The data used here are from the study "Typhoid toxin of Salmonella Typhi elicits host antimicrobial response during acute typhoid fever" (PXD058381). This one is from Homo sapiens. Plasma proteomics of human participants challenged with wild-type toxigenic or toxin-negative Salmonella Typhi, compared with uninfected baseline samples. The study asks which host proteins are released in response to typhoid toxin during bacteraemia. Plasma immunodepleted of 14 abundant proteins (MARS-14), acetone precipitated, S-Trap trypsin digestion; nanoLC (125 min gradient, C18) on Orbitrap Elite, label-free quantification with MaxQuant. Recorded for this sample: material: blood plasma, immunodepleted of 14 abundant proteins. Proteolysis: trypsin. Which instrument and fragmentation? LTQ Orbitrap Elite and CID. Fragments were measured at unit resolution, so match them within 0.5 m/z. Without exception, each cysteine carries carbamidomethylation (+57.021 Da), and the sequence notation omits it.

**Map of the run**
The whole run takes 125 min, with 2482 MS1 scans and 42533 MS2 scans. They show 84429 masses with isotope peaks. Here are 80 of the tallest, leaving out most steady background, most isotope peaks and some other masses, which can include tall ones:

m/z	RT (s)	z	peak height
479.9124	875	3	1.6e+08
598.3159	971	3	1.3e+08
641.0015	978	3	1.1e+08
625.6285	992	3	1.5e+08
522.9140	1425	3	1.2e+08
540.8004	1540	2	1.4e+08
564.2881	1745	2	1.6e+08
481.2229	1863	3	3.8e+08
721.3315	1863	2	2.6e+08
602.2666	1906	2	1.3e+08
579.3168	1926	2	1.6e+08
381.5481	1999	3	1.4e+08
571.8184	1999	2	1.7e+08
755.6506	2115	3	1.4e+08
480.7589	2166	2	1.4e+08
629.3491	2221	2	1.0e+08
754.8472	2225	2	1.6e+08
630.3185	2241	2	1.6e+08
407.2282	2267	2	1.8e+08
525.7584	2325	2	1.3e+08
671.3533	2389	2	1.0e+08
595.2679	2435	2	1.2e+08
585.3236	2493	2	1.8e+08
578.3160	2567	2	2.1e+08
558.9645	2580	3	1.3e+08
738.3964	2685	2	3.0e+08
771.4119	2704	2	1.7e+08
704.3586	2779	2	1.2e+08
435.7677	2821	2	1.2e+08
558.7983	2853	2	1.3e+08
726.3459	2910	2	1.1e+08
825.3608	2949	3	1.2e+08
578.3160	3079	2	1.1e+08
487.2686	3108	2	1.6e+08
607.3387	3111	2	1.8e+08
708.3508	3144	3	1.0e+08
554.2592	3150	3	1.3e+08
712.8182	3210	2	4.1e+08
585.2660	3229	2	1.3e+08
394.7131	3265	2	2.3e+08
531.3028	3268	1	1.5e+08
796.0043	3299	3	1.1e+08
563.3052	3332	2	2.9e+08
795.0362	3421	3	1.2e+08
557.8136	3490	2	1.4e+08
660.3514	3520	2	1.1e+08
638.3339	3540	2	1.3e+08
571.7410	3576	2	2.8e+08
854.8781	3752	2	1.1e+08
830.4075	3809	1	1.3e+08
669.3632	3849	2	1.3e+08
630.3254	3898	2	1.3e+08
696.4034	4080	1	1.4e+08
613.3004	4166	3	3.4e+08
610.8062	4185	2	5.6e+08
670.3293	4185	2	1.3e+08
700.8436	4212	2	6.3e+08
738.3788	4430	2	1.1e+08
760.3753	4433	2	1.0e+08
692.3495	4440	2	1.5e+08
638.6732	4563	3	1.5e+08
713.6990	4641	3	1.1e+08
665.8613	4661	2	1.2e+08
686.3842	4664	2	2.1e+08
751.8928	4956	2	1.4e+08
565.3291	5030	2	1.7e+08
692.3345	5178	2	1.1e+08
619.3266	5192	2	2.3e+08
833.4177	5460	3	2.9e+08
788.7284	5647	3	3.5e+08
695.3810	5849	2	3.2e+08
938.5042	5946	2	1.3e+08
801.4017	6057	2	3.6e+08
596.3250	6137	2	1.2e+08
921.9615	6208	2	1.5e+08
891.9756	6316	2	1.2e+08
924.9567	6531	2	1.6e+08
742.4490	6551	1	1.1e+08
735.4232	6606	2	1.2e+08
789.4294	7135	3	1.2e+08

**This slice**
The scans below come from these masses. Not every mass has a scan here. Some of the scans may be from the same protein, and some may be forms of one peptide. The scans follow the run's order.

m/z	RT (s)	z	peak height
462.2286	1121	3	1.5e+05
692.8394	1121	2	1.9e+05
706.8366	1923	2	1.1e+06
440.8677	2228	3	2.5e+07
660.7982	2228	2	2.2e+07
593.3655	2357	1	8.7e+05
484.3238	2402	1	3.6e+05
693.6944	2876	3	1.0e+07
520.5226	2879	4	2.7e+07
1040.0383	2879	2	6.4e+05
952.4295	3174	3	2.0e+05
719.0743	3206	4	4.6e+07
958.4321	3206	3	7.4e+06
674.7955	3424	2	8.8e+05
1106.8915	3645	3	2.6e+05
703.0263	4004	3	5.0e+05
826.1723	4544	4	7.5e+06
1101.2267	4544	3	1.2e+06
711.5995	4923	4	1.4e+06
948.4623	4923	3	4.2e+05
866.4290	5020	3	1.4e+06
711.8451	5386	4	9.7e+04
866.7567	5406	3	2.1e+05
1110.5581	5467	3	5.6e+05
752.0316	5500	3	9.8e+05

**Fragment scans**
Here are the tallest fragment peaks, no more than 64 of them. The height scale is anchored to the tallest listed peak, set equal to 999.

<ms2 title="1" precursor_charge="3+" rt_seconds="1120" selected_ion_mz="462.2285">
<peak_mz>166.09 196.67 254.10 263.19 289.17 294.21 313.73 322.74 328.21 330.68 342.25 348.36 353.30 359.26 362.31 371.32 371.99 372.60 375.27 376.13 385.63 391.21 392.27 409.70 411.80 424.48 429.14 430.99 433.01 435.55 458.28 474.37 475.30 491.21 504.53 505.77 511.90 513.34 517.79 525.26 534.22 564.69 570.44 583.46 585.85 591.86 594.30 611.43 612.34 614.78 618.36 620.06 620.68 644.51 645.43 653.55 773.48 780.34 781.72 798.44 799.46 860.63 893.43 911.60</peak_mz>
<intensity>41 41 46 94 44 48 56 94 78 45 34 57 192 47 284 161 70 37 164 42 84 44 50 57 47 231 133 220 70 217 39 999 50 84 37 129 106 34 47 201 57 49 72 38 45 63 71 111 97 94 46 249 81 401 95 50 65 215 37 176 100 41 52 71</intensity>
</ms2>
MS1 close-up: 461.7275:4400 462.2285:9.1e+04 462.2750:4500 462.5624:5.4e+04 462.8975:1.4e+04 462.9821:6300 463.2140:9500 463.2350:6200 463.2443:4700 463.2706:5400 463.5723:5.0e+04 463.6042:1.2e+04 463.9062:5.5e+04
Sequences that fit:
#1 HGNTDSEGIVEVK | firm
Source protein: Complement factor I (CFI, P05156)
Explained peaks:
375.27  y3
474.37  y4
644.51  y6
322.74  y6++
773.48  y7
860.63  y8
430.99  y8++
525.26  b5
263.19  b5++
371.32  b7++
798.44  b8
911.60  b9
505.77  b10++
620.06  b12++
392.27  b4-H2O
594.30  b6-H2O
362.31  b7-H2O++
780.34  b8-H2O
893.43  b9-H2O
376.13  y3 13C
475.30  y4 13C
645.43  y6 13C
799.46  b8 13C

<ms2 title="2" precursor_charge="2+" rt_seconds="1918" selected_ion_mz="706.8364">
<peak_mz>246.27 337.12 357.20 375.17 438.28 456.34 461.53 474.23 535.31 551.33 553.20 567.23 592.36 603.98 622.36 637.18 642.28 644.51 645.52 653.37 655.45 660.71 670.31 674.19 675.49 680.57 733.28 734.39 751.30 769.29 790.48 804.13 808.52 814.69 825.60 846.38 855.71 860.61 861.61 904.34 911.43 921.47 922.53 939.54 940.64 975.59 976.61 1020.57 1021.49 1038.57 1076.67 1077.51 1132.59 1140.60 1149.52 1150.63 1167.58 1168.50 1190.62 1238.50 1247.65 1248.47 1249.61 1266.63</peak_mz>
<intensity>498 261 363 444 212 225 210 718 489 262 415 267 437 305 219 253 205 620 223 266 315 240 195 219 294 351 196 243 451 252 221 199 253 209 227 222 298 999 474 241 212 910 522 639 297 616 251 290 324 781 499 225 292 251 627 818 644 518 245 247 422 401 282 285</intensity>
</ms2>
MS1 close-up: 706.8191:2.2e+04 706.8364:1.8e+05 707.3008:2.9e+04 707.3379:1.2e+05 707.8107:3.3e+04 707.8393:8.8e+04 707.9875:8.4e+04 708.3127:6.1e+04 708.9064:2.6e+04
Against scan 1, the neutral mass is about 27.99 Da heavier. The peaks in common include scan 1's y3, y4, y6 and y8. Moved by the same mass: scan 1's b5 to 553.20, b9 to 939.54.
Sequences that fit:
#1 (fo)-HGNTDSEGIVEVK | good
Source protein: Complement factor I (CFI, P05156)
Explained peaks:
246.27  y2
375.17  y3
474.23  y4
644.51  y6
860.61  y8
975.59  y9
1076.67  y10
1190.62  y11
1247.65  y12
337.12  b3
438.28  b4
553.20  b5
769.29  b7
939.54  b9
1038.57  b10
1167.58  b11
1266.63  b12
456.34  y4-H2O
535.31  b5-H2O
622.36  b6-H2O
751.30  b7-H2O
921.47  b9-H2O
1020.57  b10-H2O
1149.52  b11-H2O
911.43  a9
645.52  y6 13C
861.61  y8 13C
922.53  b9-H2O 13C
940.64  b9 13C
976.61  y9 13C
1077.51  y10 13C
1168.50  b11 13C
1248.47  y12 13C

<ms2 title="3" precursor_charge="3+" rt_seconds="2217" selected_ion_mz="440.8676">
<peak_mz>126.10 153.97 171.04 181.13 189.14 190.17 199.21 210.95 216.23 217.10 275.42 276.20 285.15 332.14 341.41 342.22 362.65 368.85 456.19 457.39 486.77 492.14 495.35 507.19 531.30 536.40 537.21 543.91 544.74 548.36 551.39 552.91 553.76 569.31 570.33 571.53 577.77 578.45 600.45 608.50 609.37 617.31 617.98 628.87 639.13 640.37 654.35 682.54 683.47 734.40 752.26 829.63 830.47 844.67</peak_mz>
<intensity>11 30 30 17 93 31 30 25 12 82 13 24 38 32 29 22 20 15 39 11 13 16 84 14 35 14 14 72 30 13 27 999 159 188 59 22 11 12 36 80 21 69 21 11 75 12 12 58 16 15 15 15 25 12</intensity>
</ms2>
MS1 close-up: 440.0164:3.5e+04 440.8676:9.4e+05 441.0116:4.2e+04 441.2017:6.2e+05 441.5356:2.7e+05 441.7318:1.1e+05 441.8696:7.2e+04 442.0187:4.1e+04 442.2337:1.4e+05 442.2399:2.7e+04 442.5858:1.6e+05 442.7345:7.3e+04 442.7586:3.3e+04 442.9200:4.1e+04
Sequences that fit:
#1 SEDCFILDHGK | firm
Source protein: Gelsolin (GSN, P06396)
Explained peaks:
456.19  y4
569.31  y5
285.15  y5++
682.54  y6
495.35  y8++
552.91  y9++
617.31  y10++
217.10  b2
332.14  b3
639.13  b5
752.26  b6
276.20  y5-H2O++
189.14  a2
570.33  y5 13C
683.47  y6 13C

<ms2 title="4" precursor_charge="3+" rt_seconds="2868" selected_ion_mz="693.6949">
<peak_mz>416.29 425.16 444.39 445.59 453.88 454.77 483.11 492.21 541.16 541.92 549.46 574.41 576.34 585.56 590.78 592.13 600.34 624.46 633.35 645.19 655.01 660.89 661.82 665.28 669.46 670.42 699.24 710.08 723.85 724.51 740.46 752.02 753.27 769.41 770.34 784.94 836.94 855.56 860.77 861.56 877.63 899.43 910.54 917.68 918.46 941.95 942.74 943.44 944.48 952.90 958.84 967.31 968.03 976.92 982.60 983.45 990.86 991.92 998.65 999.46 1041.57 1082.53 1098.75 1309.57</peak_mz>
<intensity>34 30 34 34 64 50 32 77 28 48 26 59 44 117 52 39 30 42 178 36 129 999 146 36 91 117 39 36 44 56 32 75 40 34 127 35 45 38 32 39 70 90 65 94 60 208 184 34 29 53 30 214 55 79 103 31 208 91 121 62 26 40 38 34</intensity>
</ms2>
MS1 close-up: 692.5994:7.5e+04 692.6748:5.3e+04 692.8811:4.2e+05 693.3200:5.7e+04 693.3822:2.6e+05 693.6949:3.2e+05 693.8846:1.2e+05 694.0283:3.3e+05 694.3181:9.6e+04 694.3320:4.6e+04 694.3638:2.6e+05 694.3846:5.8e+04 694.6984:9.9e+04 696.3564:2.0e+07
Sequences that fit:
#1 VPEARPNSMVVEHPEFLK | firm
Source protein: Gelsolin (GSN, P06396)
Explained peaks:
633.35  y5
770.34  y6
899.43  y7
998.65  y8
549.46  y9++
877.63  y15++
585.56  y15+++
941.95  y16++
990.86  y17++
660.89  y17+++
982.60  b9
590.78  b11++
1309.57  b12
723.85  b13++
836.94  b15++
910.54  b16++
967.31  b17++
983.45  b9 13C
999.46  y8 13C

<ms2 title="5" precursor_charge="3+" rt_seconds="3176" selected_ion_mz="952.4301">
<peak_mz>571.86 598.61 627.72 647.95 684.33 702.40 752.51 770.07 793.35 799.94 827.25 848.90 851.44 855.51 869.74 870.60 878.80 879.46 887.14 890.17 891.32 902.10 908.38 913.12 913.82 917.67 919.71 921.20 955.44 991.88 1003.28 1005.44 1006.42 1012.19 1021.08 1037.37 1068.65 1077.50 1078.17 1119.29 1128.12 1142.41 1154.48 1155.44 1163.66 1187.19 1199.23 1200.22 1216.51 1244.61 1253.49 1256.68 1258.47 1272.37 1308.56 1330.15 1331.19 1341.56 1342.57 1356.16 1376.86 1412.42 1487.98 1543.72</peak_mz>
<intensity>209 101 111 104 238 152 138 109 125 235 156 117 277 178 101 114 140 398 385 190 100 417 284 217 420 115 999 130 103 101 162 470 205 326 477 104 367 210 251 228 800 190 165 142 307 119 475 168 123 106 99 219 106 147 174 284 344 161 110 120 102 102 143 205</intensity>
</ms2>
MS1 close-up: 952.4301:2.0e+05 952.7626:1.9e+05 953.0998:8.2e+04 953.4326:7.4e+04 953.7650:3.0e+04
Sequences that fit:
#1 VPFDAATLHTSTAMAAQHGMD(-h2o)DDGTGQK | speculative
#2 VPFDAATLHTSTAMAAQHGMDDD(-h2o)GTGQK | speculative
#3 VPFDAATLHTSTAMAAQHGMDD(-h2o)DGTGQK | speculative
#4 VPFDAATLHTSTAMAAQHGMDDDGT(-h2o)GQK | speculative
Source protein: Gelsolin (GSN, P06396)
Explained peaks (top candidate):
1005.44  y10
1142.41  y11
571.86  y11++
1341.56  y13
1412.42  y14
1543.72  y15
902.10  y18++
1021.08  y20++
1077.50  y21++
1128.12  y22++
752.51  y22+++
1163.66  y23++
1199.23  y24++
1256.68  y25++
1330.15  y26++
887.14  y26+++
919.71  y27+++
702.40  b7
793.35  b16++
1068.65  b21++
684.33  b7-H2O
1253.49  y12-NH3 or b25-H2O++
1006.42  y10 13C
1342.57  y13 13C

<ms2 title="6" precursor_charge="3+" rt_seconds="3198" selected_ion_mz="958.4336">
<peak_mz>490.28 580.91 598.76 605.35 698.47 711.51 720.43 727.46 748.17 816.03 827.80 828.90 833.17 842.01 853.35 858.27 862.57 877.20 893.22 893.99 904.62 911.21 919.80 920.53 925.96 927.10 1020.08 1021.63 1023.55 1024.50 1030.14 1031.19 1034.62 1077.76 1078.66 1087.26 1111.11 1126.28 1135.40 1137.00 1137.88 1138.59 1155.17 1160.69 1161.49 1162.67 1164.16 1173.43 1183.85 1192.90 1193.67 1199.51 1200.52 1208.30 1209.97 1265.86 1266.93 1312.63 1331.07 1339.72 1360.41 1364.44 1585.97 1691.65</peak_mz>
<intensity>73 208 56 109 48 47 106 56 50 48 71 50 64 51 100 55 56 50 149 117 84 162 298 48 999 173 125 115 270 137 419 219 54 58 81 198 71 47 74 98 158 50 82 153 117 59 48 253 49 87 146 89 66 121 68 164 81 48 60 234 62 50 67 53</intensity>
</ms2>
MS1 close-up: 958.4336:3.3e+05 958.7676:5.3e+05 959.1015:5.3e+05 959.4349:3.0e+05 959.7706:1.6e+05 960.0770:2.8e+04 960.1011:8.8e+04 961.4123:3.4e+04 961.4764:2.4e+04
Sequences that fit:
#1 VPFDAATLHTSTAMAAQHGMDDDGTGQK | firm
Source protein: Gelsolin (GSN, P06396)
Explained peaks:
490.28  y5
605.35  y6
720.43  y7
1023.55  y10
1160.69  y11
580.91  y11++
911.21  y18++
1030.14  y20++
1137.00  y22++
1208.30  y24++
1265.86  y25++
893.22  y26+++
1312.63  b13
1585.97  b16
925.96  b18++
1020.08  b20++
1135.40  b22++
1192.90  b23++
1364.44  b27++
1126.28  b22-H2O++
1024.50  y10 13C
1161.49  y11 13C

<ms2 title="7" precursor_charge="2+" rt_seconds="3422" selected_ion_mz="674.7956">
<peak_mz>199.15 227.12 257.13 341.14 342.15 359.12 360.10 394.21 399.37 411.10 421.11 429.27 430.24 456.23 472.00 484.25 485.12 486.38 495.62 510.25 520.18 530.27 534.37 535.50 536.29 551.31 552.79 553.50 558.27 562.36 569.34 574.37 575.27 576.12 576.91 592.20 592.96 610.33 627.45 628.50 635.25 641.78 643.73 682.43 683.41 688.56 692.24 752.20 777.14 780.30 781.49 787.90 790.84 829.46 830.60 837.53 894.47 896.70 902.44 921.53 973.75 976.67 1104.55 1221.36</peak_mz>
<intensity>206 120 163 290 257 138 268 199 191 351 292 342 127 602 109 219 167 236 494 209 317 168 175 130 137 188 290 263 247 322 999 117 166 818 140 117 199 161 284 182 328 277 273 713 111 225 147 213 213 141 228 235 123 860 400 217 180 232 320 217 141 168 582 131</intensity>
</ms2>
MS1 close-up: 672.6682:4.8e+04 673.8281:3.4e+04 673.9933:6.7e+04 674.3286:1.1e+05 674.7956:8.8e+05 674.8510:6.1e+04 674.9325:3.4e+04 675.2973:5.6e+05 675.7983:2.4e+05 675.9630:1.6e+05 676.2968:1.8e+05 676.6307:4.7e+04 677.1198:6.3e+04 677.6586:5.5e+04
Against scan 3, the neutral mass is about 28.00 Da heavier. Shared peaks include that scan's y4, y5, y6, y8++ and y9++. Moved by the same mass: that scan's b3 to 360.10, b6 to 780.30.
Sequences that fit:
#1 (fo)-SEDCFILDHGK | good
Source protein: Gelsolin (GSN, P06396)
Explained peaks:
341.14  y3
456.23  y4
569.34  y5
682.43  y6
829.46  y7
495.62  y8++
1104.55  y9
552.79  y9++
360.10  b3
520.18  b4
780.30  b6
551.31  y5-H2O
227.12  b2-H2O
683.41  y6 13C
830.60  y7 13C

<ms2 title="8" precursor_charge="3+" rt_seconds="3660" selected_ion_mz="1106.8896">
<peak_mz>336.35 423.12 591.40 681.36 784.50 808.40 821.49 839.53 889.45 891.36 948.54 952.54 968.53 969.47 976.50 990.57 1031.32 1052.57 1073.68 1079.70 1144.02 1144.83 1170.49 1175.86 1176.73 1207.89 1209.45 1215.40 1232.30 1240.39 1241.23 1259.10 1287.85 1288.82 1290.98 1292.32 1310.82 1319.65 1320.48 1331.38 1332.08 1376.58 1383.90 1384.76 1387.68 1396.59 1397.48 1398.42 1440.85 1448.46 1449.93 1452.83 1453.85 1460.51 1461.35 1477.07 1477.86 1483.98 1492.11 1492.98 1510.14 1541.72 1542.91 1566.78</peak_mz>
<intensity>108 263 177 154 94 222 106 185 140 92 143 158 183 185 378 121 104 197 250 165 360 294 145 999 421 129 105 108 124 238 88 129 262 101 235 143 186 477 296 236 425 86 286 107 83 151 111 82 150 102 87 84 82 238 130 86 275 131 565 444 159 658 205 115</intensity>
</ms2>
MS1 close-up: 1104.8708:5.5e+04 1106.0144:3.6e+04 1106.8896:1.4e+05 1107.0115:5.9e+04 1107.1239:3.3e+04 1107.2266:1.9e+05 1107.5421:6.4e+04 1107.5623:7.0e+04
Sequences that fit:
#1 VHVSEEGTEPEAM(ox)LQVLGPKPALPAGTEDTAK selected as M+1 | speculative
#2 VHVSEEGTEPEAM(ox)LQ(deam)VLGPKPALPAGTEDTAK | speculative
Source protein: Gelsolin (GSN, P06396), if the peptide is right
Explained peaks (top candidate):
889.45  y9
1073.68  y11
1170.49  y12
1452.83  y15
1175.86  y23++
784.50  y23+++
1240.39  y24++
1319.65  y26++
1383.90  y27++
1448.46  y28++
1492.11  y29++
1541.72  y30++
336.35  b3
681.36  b6
839.53  b8
968.53  b9
1215.40  b23++
821.49  b8-H2O or y24-H2O+++
1453.85  y15 13C

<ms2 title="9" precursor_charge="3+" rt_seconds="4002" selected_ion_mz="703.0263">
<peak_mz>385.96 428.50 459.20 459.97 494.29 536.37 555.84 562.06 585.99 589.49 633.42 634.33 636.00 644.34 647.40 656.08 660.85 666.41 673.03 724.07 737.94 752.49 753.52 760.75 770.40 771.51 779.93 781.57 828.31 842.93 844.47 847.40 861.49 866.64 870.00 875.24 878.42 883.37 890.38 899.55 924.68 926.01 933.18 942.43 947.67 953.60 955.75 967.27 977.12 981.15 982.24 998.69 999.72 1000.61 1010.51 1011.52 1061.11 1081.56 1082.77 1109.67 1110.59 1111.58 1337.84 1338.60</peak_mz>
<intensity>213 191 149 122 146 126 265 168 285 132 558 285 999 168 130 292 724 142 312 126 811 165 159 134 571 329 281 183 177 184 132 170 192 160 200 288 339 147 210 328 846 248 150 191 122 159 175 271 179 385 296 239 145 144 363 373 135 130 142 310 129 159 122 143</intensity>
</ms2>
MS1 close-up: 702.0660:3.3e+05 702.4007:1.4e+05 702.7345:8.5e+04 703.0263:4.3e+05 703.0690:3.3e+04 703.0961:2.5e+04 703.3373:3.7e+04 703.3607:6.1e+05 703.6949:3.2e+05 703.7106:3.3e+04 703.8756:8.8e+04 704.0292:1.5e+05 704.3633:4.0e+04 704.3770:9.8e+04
Against scan 4, the neutral mass is about 27.99 Da heavier. Recurring here: that scan's y5, y6, y7 and y8. Moved by the same mass, divided by the ion's charge: scan 4's b9 to 1010.51, b12 to 1337.84, b13++ to 737.94, b16++ to 924.68, b17++ to 981.15.
Sequences that fit:
#1 (fo)-VPEARPNSMVVEHPEFLK | fair
#2 VPEARPNS(fo)MVVEHPEFLK | speculative
Source protein: Gelsolin (GSN, P06396)
Explained peaks (top candidate):
536.37  y4
633.42  y5
770.40  y6
385.96  y6++
899.55  y7
998.69  y8
1010.51  b9
1109.67  b10
1337.84  b12
737.94  b13++
924.68  b16++
981.15  b17++
752.49  y6-H2O
861.49  b8-H2O
634.33  y5 13C
771.51  y6 13C
999.72  y8 13C
1110.59  b10 13C

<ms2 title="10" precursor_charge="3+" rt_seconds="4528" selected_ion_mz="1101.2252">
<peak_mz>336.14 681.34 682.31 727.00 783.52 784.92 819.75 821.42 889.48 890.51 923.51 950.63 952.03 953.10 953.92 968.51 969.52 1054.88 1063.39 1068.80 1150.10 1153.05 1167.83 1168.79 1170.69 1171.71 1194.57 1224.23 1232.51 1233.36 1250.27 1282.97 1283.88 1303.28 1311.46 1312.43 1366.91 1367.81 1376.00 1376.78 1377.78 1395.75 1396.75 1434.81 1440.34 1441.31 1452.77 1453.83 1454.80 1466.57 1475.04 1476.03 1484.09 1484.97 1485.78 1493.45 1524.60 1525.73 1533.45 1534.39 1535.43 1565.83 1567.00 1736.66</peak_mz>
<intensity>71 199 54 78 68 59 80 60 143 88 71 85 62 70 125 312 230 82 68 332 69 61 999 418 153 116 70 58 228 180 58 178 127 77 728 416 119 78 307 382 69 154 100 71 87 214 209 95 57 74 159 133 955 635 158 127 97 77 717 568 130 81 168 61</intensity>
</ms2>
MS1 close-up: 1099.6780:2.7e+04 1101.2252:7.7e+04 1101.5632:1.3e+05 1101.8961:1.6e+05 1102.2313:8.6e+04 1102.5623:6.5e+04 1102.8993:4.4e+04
Sequences that fit:
#1 VHVSEEGTEPEAMLQVLGPKPALPAGTEDTAK | firm
Source protein: Gelsolin (GSN, P06396)
Explained peaks:
889.48  y9
1170.69  y12
1395.75  y14
1452.77  y15
727.00  y15++
1565.83  y16
783.52  y16++
1054.88  y21++
1167.83  y23++
1232.51  y24++
1282.97  y25++
1311.46  y26++
1376.00  y27++
1440.34  y28++
1484.09  y29++
1533.45  y30++
336.14  b3
681.34  b6
968.51  b9
1194.57  b11
819.75  b15++
1366.91  y27-H2O++
821.42  b8-H2O
953.92  b18++ or y19++
682.31  b6 13C
890.51  y9 13C
969.52  b9 13C
1171.71  y12 13C
1396.75  y14 13C
1453.83  y15 13C

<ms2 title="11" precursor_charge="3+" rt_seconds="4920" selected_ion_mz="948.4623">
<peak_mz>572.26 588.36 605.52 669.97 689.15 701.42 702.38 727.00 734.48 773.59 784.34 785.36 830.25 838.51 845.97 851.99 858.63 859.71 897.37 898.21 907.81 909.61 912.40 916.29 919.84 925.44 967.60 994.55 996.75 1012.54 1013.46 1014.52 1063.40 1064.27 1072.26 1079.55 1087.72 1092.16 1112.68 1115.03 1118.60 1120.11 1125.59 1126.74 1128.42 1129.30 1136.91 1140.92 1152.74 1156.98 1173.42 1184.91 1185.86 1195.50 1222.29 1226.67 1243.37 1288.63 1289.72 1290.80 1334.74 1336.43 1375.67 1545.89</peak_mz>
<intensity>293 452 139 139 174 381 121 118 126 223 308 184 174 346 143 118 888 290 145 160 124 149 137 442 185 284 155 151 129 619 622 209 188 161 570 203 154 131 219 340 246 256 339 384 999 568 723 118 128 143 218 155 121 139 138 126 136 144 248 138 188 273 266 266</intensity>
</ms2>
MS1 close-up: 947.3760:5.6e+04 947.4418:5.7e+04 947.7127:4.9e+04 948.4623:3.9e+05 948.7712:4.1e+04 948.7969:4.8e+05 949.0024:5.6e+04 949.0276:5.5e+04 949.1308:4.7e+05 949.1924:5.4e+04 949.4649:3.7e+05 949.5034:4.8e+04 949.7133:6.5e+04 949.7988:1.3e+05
Sequences that fit:
#1 NWRDPDQTDGLGLSYLSSHIANVER | firm
Source protein: Gelsolin (GSN, P06396)
Explained peaks:
588.36  y5
701.42  y6
838.51  y7
925.44  y8
1012.54  y9
1125.59  y10
1288.63  y11
1375.67  y12
1545.89  y14
773.59  y14++
830.25  y15++
858.63  y16++
1136.91  y21++
572.26  b4
784.34  b6
912.40  b7
1013.46  b8
1072.26  b19++
916.29  y17++ or b16++
994.55  y9-H2O or b18-H2O++
1128.42  b9 or b20++
702.38  y6 13C
785.36  b6 13C
1014.52  b8 13C

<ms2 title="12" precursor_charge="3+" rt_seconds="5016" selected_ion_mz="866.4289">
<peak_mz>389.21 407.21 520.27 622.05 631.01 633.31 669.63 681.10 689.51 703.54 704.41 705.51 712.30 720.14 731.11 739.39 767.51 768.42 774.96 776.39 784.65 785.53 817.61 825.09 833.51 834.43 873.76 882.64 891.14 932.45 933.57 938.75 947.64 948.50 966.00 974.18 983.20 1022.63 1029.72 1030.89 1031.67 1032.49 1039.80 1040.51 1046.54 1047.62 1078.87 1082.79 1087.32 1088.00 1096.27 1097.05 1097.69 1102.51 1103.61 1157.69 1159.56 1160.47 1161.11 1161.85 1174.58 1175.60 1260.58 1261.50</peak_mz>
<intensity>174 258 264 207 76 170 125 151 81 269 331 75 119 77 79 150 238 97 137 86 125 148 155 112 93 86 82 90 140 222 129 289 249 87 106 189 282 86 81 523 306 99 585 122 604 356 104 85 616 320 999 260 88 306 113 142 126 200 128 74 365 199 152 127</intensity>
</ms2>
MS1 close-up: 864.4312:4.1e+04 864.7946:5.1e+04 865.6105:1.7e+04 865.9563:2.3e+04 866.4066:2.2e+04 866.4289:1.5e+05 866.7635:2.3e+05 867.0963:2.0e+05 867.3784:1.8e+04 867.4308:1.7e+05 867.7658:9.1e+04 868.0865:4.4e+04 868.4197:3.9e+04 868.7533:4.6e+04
Sequences that fit:
#1 IIFHENYNAGTYQNDIALIEMK | firm
Source protein: Complement factor I (CFI, P05156)
Explained peaks:
407.21  y3
520.27  y4
633.31  y5
704.41  y6
817.61  y7
932.45  y8
1046.54  y9
1174.58  y10
669.63  y11++
720.14  y12++
1102.51  b9
1159.56  b10
1260.58  b11
631.01  b11++
712.30  b12++
776.39  b13++
833.51  b14++
891.14  b15++
947.64  b16++
983.20  b17++
1039.80  b18++
1096.27  b19++
1160.47  b20++
389.21  y3-H2O
767.51  b13-H2O++
705.51  y6 13C
933.57  y8 13C
1047.62  y9 13C
1103.61  b9 13C
1175.60  y10 13C
1261.50  b11 13C

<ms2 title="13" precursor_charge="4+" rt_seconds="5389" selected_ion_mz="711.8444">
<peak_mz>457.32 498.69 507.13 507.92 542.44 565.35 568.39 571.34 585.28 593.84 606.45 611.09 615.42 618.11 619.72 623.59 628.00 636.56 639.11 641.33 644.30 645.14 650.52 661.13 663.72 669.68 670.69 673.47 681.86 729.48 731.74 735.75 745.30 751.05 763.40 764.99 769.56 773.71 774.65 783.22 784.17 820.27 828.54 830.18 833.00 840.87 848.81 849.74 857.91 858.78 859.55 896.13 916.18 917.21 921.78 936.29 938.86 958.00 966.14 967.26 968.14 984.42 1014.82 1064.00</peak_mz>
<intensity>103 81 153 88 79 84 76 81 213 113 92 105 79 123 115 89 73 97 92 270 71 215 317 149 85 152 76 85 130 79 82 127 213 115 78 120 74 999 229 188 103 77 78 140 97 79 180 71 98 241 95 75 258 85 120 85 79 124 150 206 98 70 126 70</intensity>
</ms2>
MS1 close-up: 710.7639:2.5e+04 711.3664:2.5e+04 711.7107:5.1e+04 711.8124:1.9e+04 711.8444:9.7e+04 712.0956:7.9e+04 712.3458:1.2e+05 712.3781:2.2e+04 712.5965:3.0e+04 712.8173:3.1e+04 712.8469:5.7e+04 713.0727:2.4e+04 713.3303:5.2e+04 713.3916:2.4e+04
Sequences that fit:
#1 N(deam)WRDPDQTDGLGLSYLSSHIANVER | tentative
#2 NWRDPDQ(deam)TDGLGLSYLSSHIANVER | speculative
#3 NWRDPDQTDGLGLSYLSSHIAN(deam)VER | speculative
Source protein: Gelsolin (GSN, P06396)
Explained peaks (top candidate):
773.71  y14++
830.18  y15++
858.78  y16++
916.18  y17++
457.32  b7++
565.35  b9++
593.84  b10++
650.52  b11++

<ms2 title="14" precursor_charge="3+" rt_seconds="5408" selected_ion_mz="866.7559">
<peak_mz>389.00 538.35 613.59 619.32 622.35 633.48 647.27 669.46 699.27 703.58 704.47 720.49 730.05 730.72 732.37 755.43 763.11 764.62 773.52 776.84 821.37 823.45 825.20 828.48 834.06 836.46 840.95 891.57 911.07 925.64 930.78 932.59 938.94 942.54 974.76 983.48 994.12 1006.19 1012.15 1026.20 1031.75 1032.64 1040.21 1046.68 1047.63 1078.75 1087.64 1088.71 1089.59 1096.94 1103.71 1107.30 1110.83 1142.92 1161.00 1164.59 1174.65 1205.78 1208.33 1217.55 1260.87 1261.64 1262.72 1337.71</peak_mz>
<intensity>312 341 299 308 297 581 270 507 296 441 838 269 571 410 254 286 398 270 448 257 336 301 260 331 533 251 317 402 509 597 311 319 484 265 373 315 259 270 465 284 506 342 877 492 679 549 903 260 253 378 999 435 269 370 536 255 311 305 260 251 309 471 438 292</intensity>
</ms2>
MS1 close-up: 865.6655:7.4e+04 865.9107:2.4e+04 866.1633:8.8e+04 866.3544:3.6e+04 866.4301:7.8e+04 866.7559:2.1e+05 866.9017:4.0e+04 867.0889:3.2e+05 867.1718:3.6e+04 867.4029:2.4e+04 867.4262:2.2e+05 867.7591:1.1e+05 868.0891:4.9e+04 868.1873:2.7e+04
Compared with scan 12, this peptide measures about 0.98 Da heavier. The peaks in common include that scan's b17++, b18++, y5, y6, y8, y9, y10 and y11++.
Sequences that fit:
#1 IIFHEN(deam)YNAGTYQNDIALIEMK | good
#2 IIFHENYN(deam)AGTYQNDIALIEMK | speculative
Source protein: Complement factor I (CFI, P05156)
Explained peaks (top candidate):
633.48  y5
704.47  y6
932.59  y8
1046.68  y9
1174.65  y10
1337.71  y11
669.46  y11++
840.95  y15++
755.43  b6
1103.71  b9
1261.64  b11
776.84  b13++
834.06  b14++
891.57  b15++
983.48  b17++
1040.21  b18++
1096.94  b19++
825.20  b14-H2O++
622.35  b11-H2O++ or b5-H2O
1262.72  b11 13C

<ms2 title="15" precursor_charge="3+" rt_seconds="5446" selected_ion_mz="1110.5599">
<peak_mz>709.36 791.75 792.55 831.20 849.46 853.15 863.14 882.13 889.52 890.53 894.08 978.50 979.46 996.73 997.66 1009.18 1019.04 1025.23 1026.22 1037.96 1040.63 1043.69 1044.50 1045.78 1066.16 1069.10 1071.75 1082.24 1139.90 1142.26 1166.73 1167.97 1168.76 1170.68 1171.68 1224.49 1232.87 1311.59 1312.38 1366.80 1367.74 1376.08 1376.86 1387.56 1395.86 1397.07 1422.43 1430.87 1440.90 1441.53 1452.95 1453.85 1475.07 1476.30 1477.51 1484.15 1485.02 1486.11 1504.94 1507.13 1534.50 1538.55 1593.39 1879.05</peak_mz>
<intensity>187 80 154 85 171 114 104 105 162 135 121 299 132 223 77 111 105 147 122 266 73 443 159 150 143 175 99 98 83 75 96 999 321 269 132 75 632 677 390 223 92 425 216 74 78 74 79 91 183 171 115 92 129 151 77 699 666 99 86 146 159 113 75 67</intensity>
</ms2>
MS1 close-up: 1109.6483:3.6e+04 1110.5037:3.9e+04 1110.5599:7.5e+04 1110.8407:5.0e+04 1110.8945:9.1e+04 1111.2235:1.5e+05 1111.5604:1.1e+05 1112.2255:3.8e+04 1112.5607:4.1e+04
Sequences that fit:
#1 (fo)-VHVSEEGTEPEAMLQVLGPKPALPAGTEDTAK | speculative
Source protein: Gelsolin (GSN, P06396), if the peptide is right
Explained peaks:
792.55  y8
889.52  y9
1170.68  y12
1395.86  y14
1452.95  y15
1019.04  y20++
1167.97  y23++
1311.59  y26++
1376.08  y27++
1484.15  y29++
709.36  b6
1045.78  y21-H2O++
1366.80  y27-H2O++
849.46  b8-H2O
978.50  b9-H2O
1071.75  b20-H2O++
979.46  b9-H2O 13C
1171.68  y12 13C
1453.85  y15 13C

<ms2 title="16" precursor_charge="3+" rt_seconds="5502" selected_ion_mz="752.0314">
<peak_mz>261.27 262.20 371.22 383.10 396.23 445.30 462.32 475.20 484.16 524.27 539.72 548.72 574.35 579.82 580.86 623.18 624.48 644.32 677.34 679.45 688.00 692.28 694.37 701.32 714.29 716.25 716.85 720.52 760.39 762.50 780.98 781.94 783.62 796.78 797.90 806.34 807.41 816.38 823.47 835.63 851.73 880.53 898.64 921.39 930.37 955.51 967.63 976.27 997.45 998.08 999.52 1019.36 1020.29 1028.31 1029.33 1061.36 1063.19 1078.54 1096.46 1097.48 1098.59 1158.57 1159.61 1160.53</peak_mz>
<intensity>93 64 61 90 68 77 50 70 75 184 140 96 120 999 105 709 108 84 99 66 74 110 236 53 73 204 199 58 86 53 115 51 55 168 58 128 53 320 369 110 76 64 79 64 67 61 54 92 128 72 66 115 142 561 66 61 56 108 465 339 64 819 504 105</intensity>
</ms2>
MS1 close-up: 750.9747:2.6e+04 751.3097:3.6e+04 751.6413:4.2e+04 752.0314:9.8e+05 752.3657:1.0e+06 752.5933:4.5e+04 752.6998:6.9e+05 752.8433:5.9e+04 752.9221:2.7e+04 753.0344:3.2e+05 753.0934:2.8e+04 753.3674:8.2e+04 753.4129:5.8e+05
Sequences that fit: unassigned

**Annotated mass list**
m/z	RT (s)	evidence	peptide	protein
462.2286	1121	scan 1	HGNTDSEGIVEVK	CFI
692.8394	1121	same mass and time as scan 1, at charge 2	HGNTDSEGIVEVK	CFI
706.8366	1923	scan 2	(fo)-HGNTDSEGIVEVK	CFI
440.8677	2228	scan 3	SEDCFILDHGK	GSN
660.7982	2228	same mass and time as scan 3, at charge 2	SEDCFILDHGK	GSN
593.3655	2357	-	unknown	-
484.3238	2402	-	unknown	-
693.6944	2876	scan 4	VPEARPNSMVVEHPEFLK	GSN
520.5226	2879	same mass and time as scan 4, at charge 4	VPEARPNSMVVEHPEFLK	GSN
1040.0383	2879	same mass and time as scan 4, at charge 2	VPEARPNSMVVEHPEFLK	GSN
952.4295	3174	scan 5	VPFDAATLHTSTAMAAQHGMD(-h2o)DDGTGQK (site uncertain)	GSN
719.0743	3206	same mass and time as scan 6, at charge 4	VPFDAATLHTSTAMAAQHGMDDDGTGQK	GSN
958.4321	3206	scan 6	VPFDAATLHTSTAMAAQHGMDDDGTGQK	GSN
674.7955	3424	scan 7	(fo)-SEDCFILDHGK	GSN
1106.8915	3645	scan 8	VHVSEEGTEPEAM(ox)LQVLGPKPALPAGTEDTAK selected as M+1 (only a guess)	GSN, if the peptide is right
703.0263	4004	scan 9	(fo)-VPEARPNSMVVEHPEFLK (site uncertain)	GSN
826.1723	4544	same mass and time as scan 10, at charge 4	VHVSEEGTEPEAMLQVLGPKPALPAGTEDTAK	GSN
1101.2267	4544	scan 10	VHVSEEGTEPEAMLQVLGPKPALPAGTEDTAK	GSN
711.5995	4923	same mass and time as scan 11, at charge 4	NWRDPDQTDGLGLSYLSSHIANVER	GSN
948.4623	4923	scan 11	NWRDPDQTDGLGLSYLSSHIANVER	GSN
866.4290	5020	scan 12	IIFHENYNAGTYQNDIALIEMK	CFI
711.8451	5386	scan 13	N(deam)WRDPDQTDGLGLSYLSSHIANVER (site uncertain)	GSN
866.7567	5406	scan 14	IIFHEN(deam)YNAGTYQNDIALIEMK (site uncertain)	CFI
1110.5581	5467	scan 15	(fo)-VHVSEEGTEPEAMLQVLGPKPALPAGTEDTAK (only a guess)	GSN, if the peptide is right
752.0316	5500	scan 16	unknown	-

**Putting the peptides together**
- Scans 1, 2, 12 and 14: 2 peptides of Complement factor I (CFI, P05156). These scans cover residues 118-130 and 415-436 of its 583 residues.
- Scans 3, 4, 5, 6, 7, 9, 10, 11 and 13: 5 peptides of Gelsolin (GSN, P06396). These scans cover residues 44-61, 258-289, 328-338 and 395-447 of its 782 residues. Scans 8 and 15 may belong here too.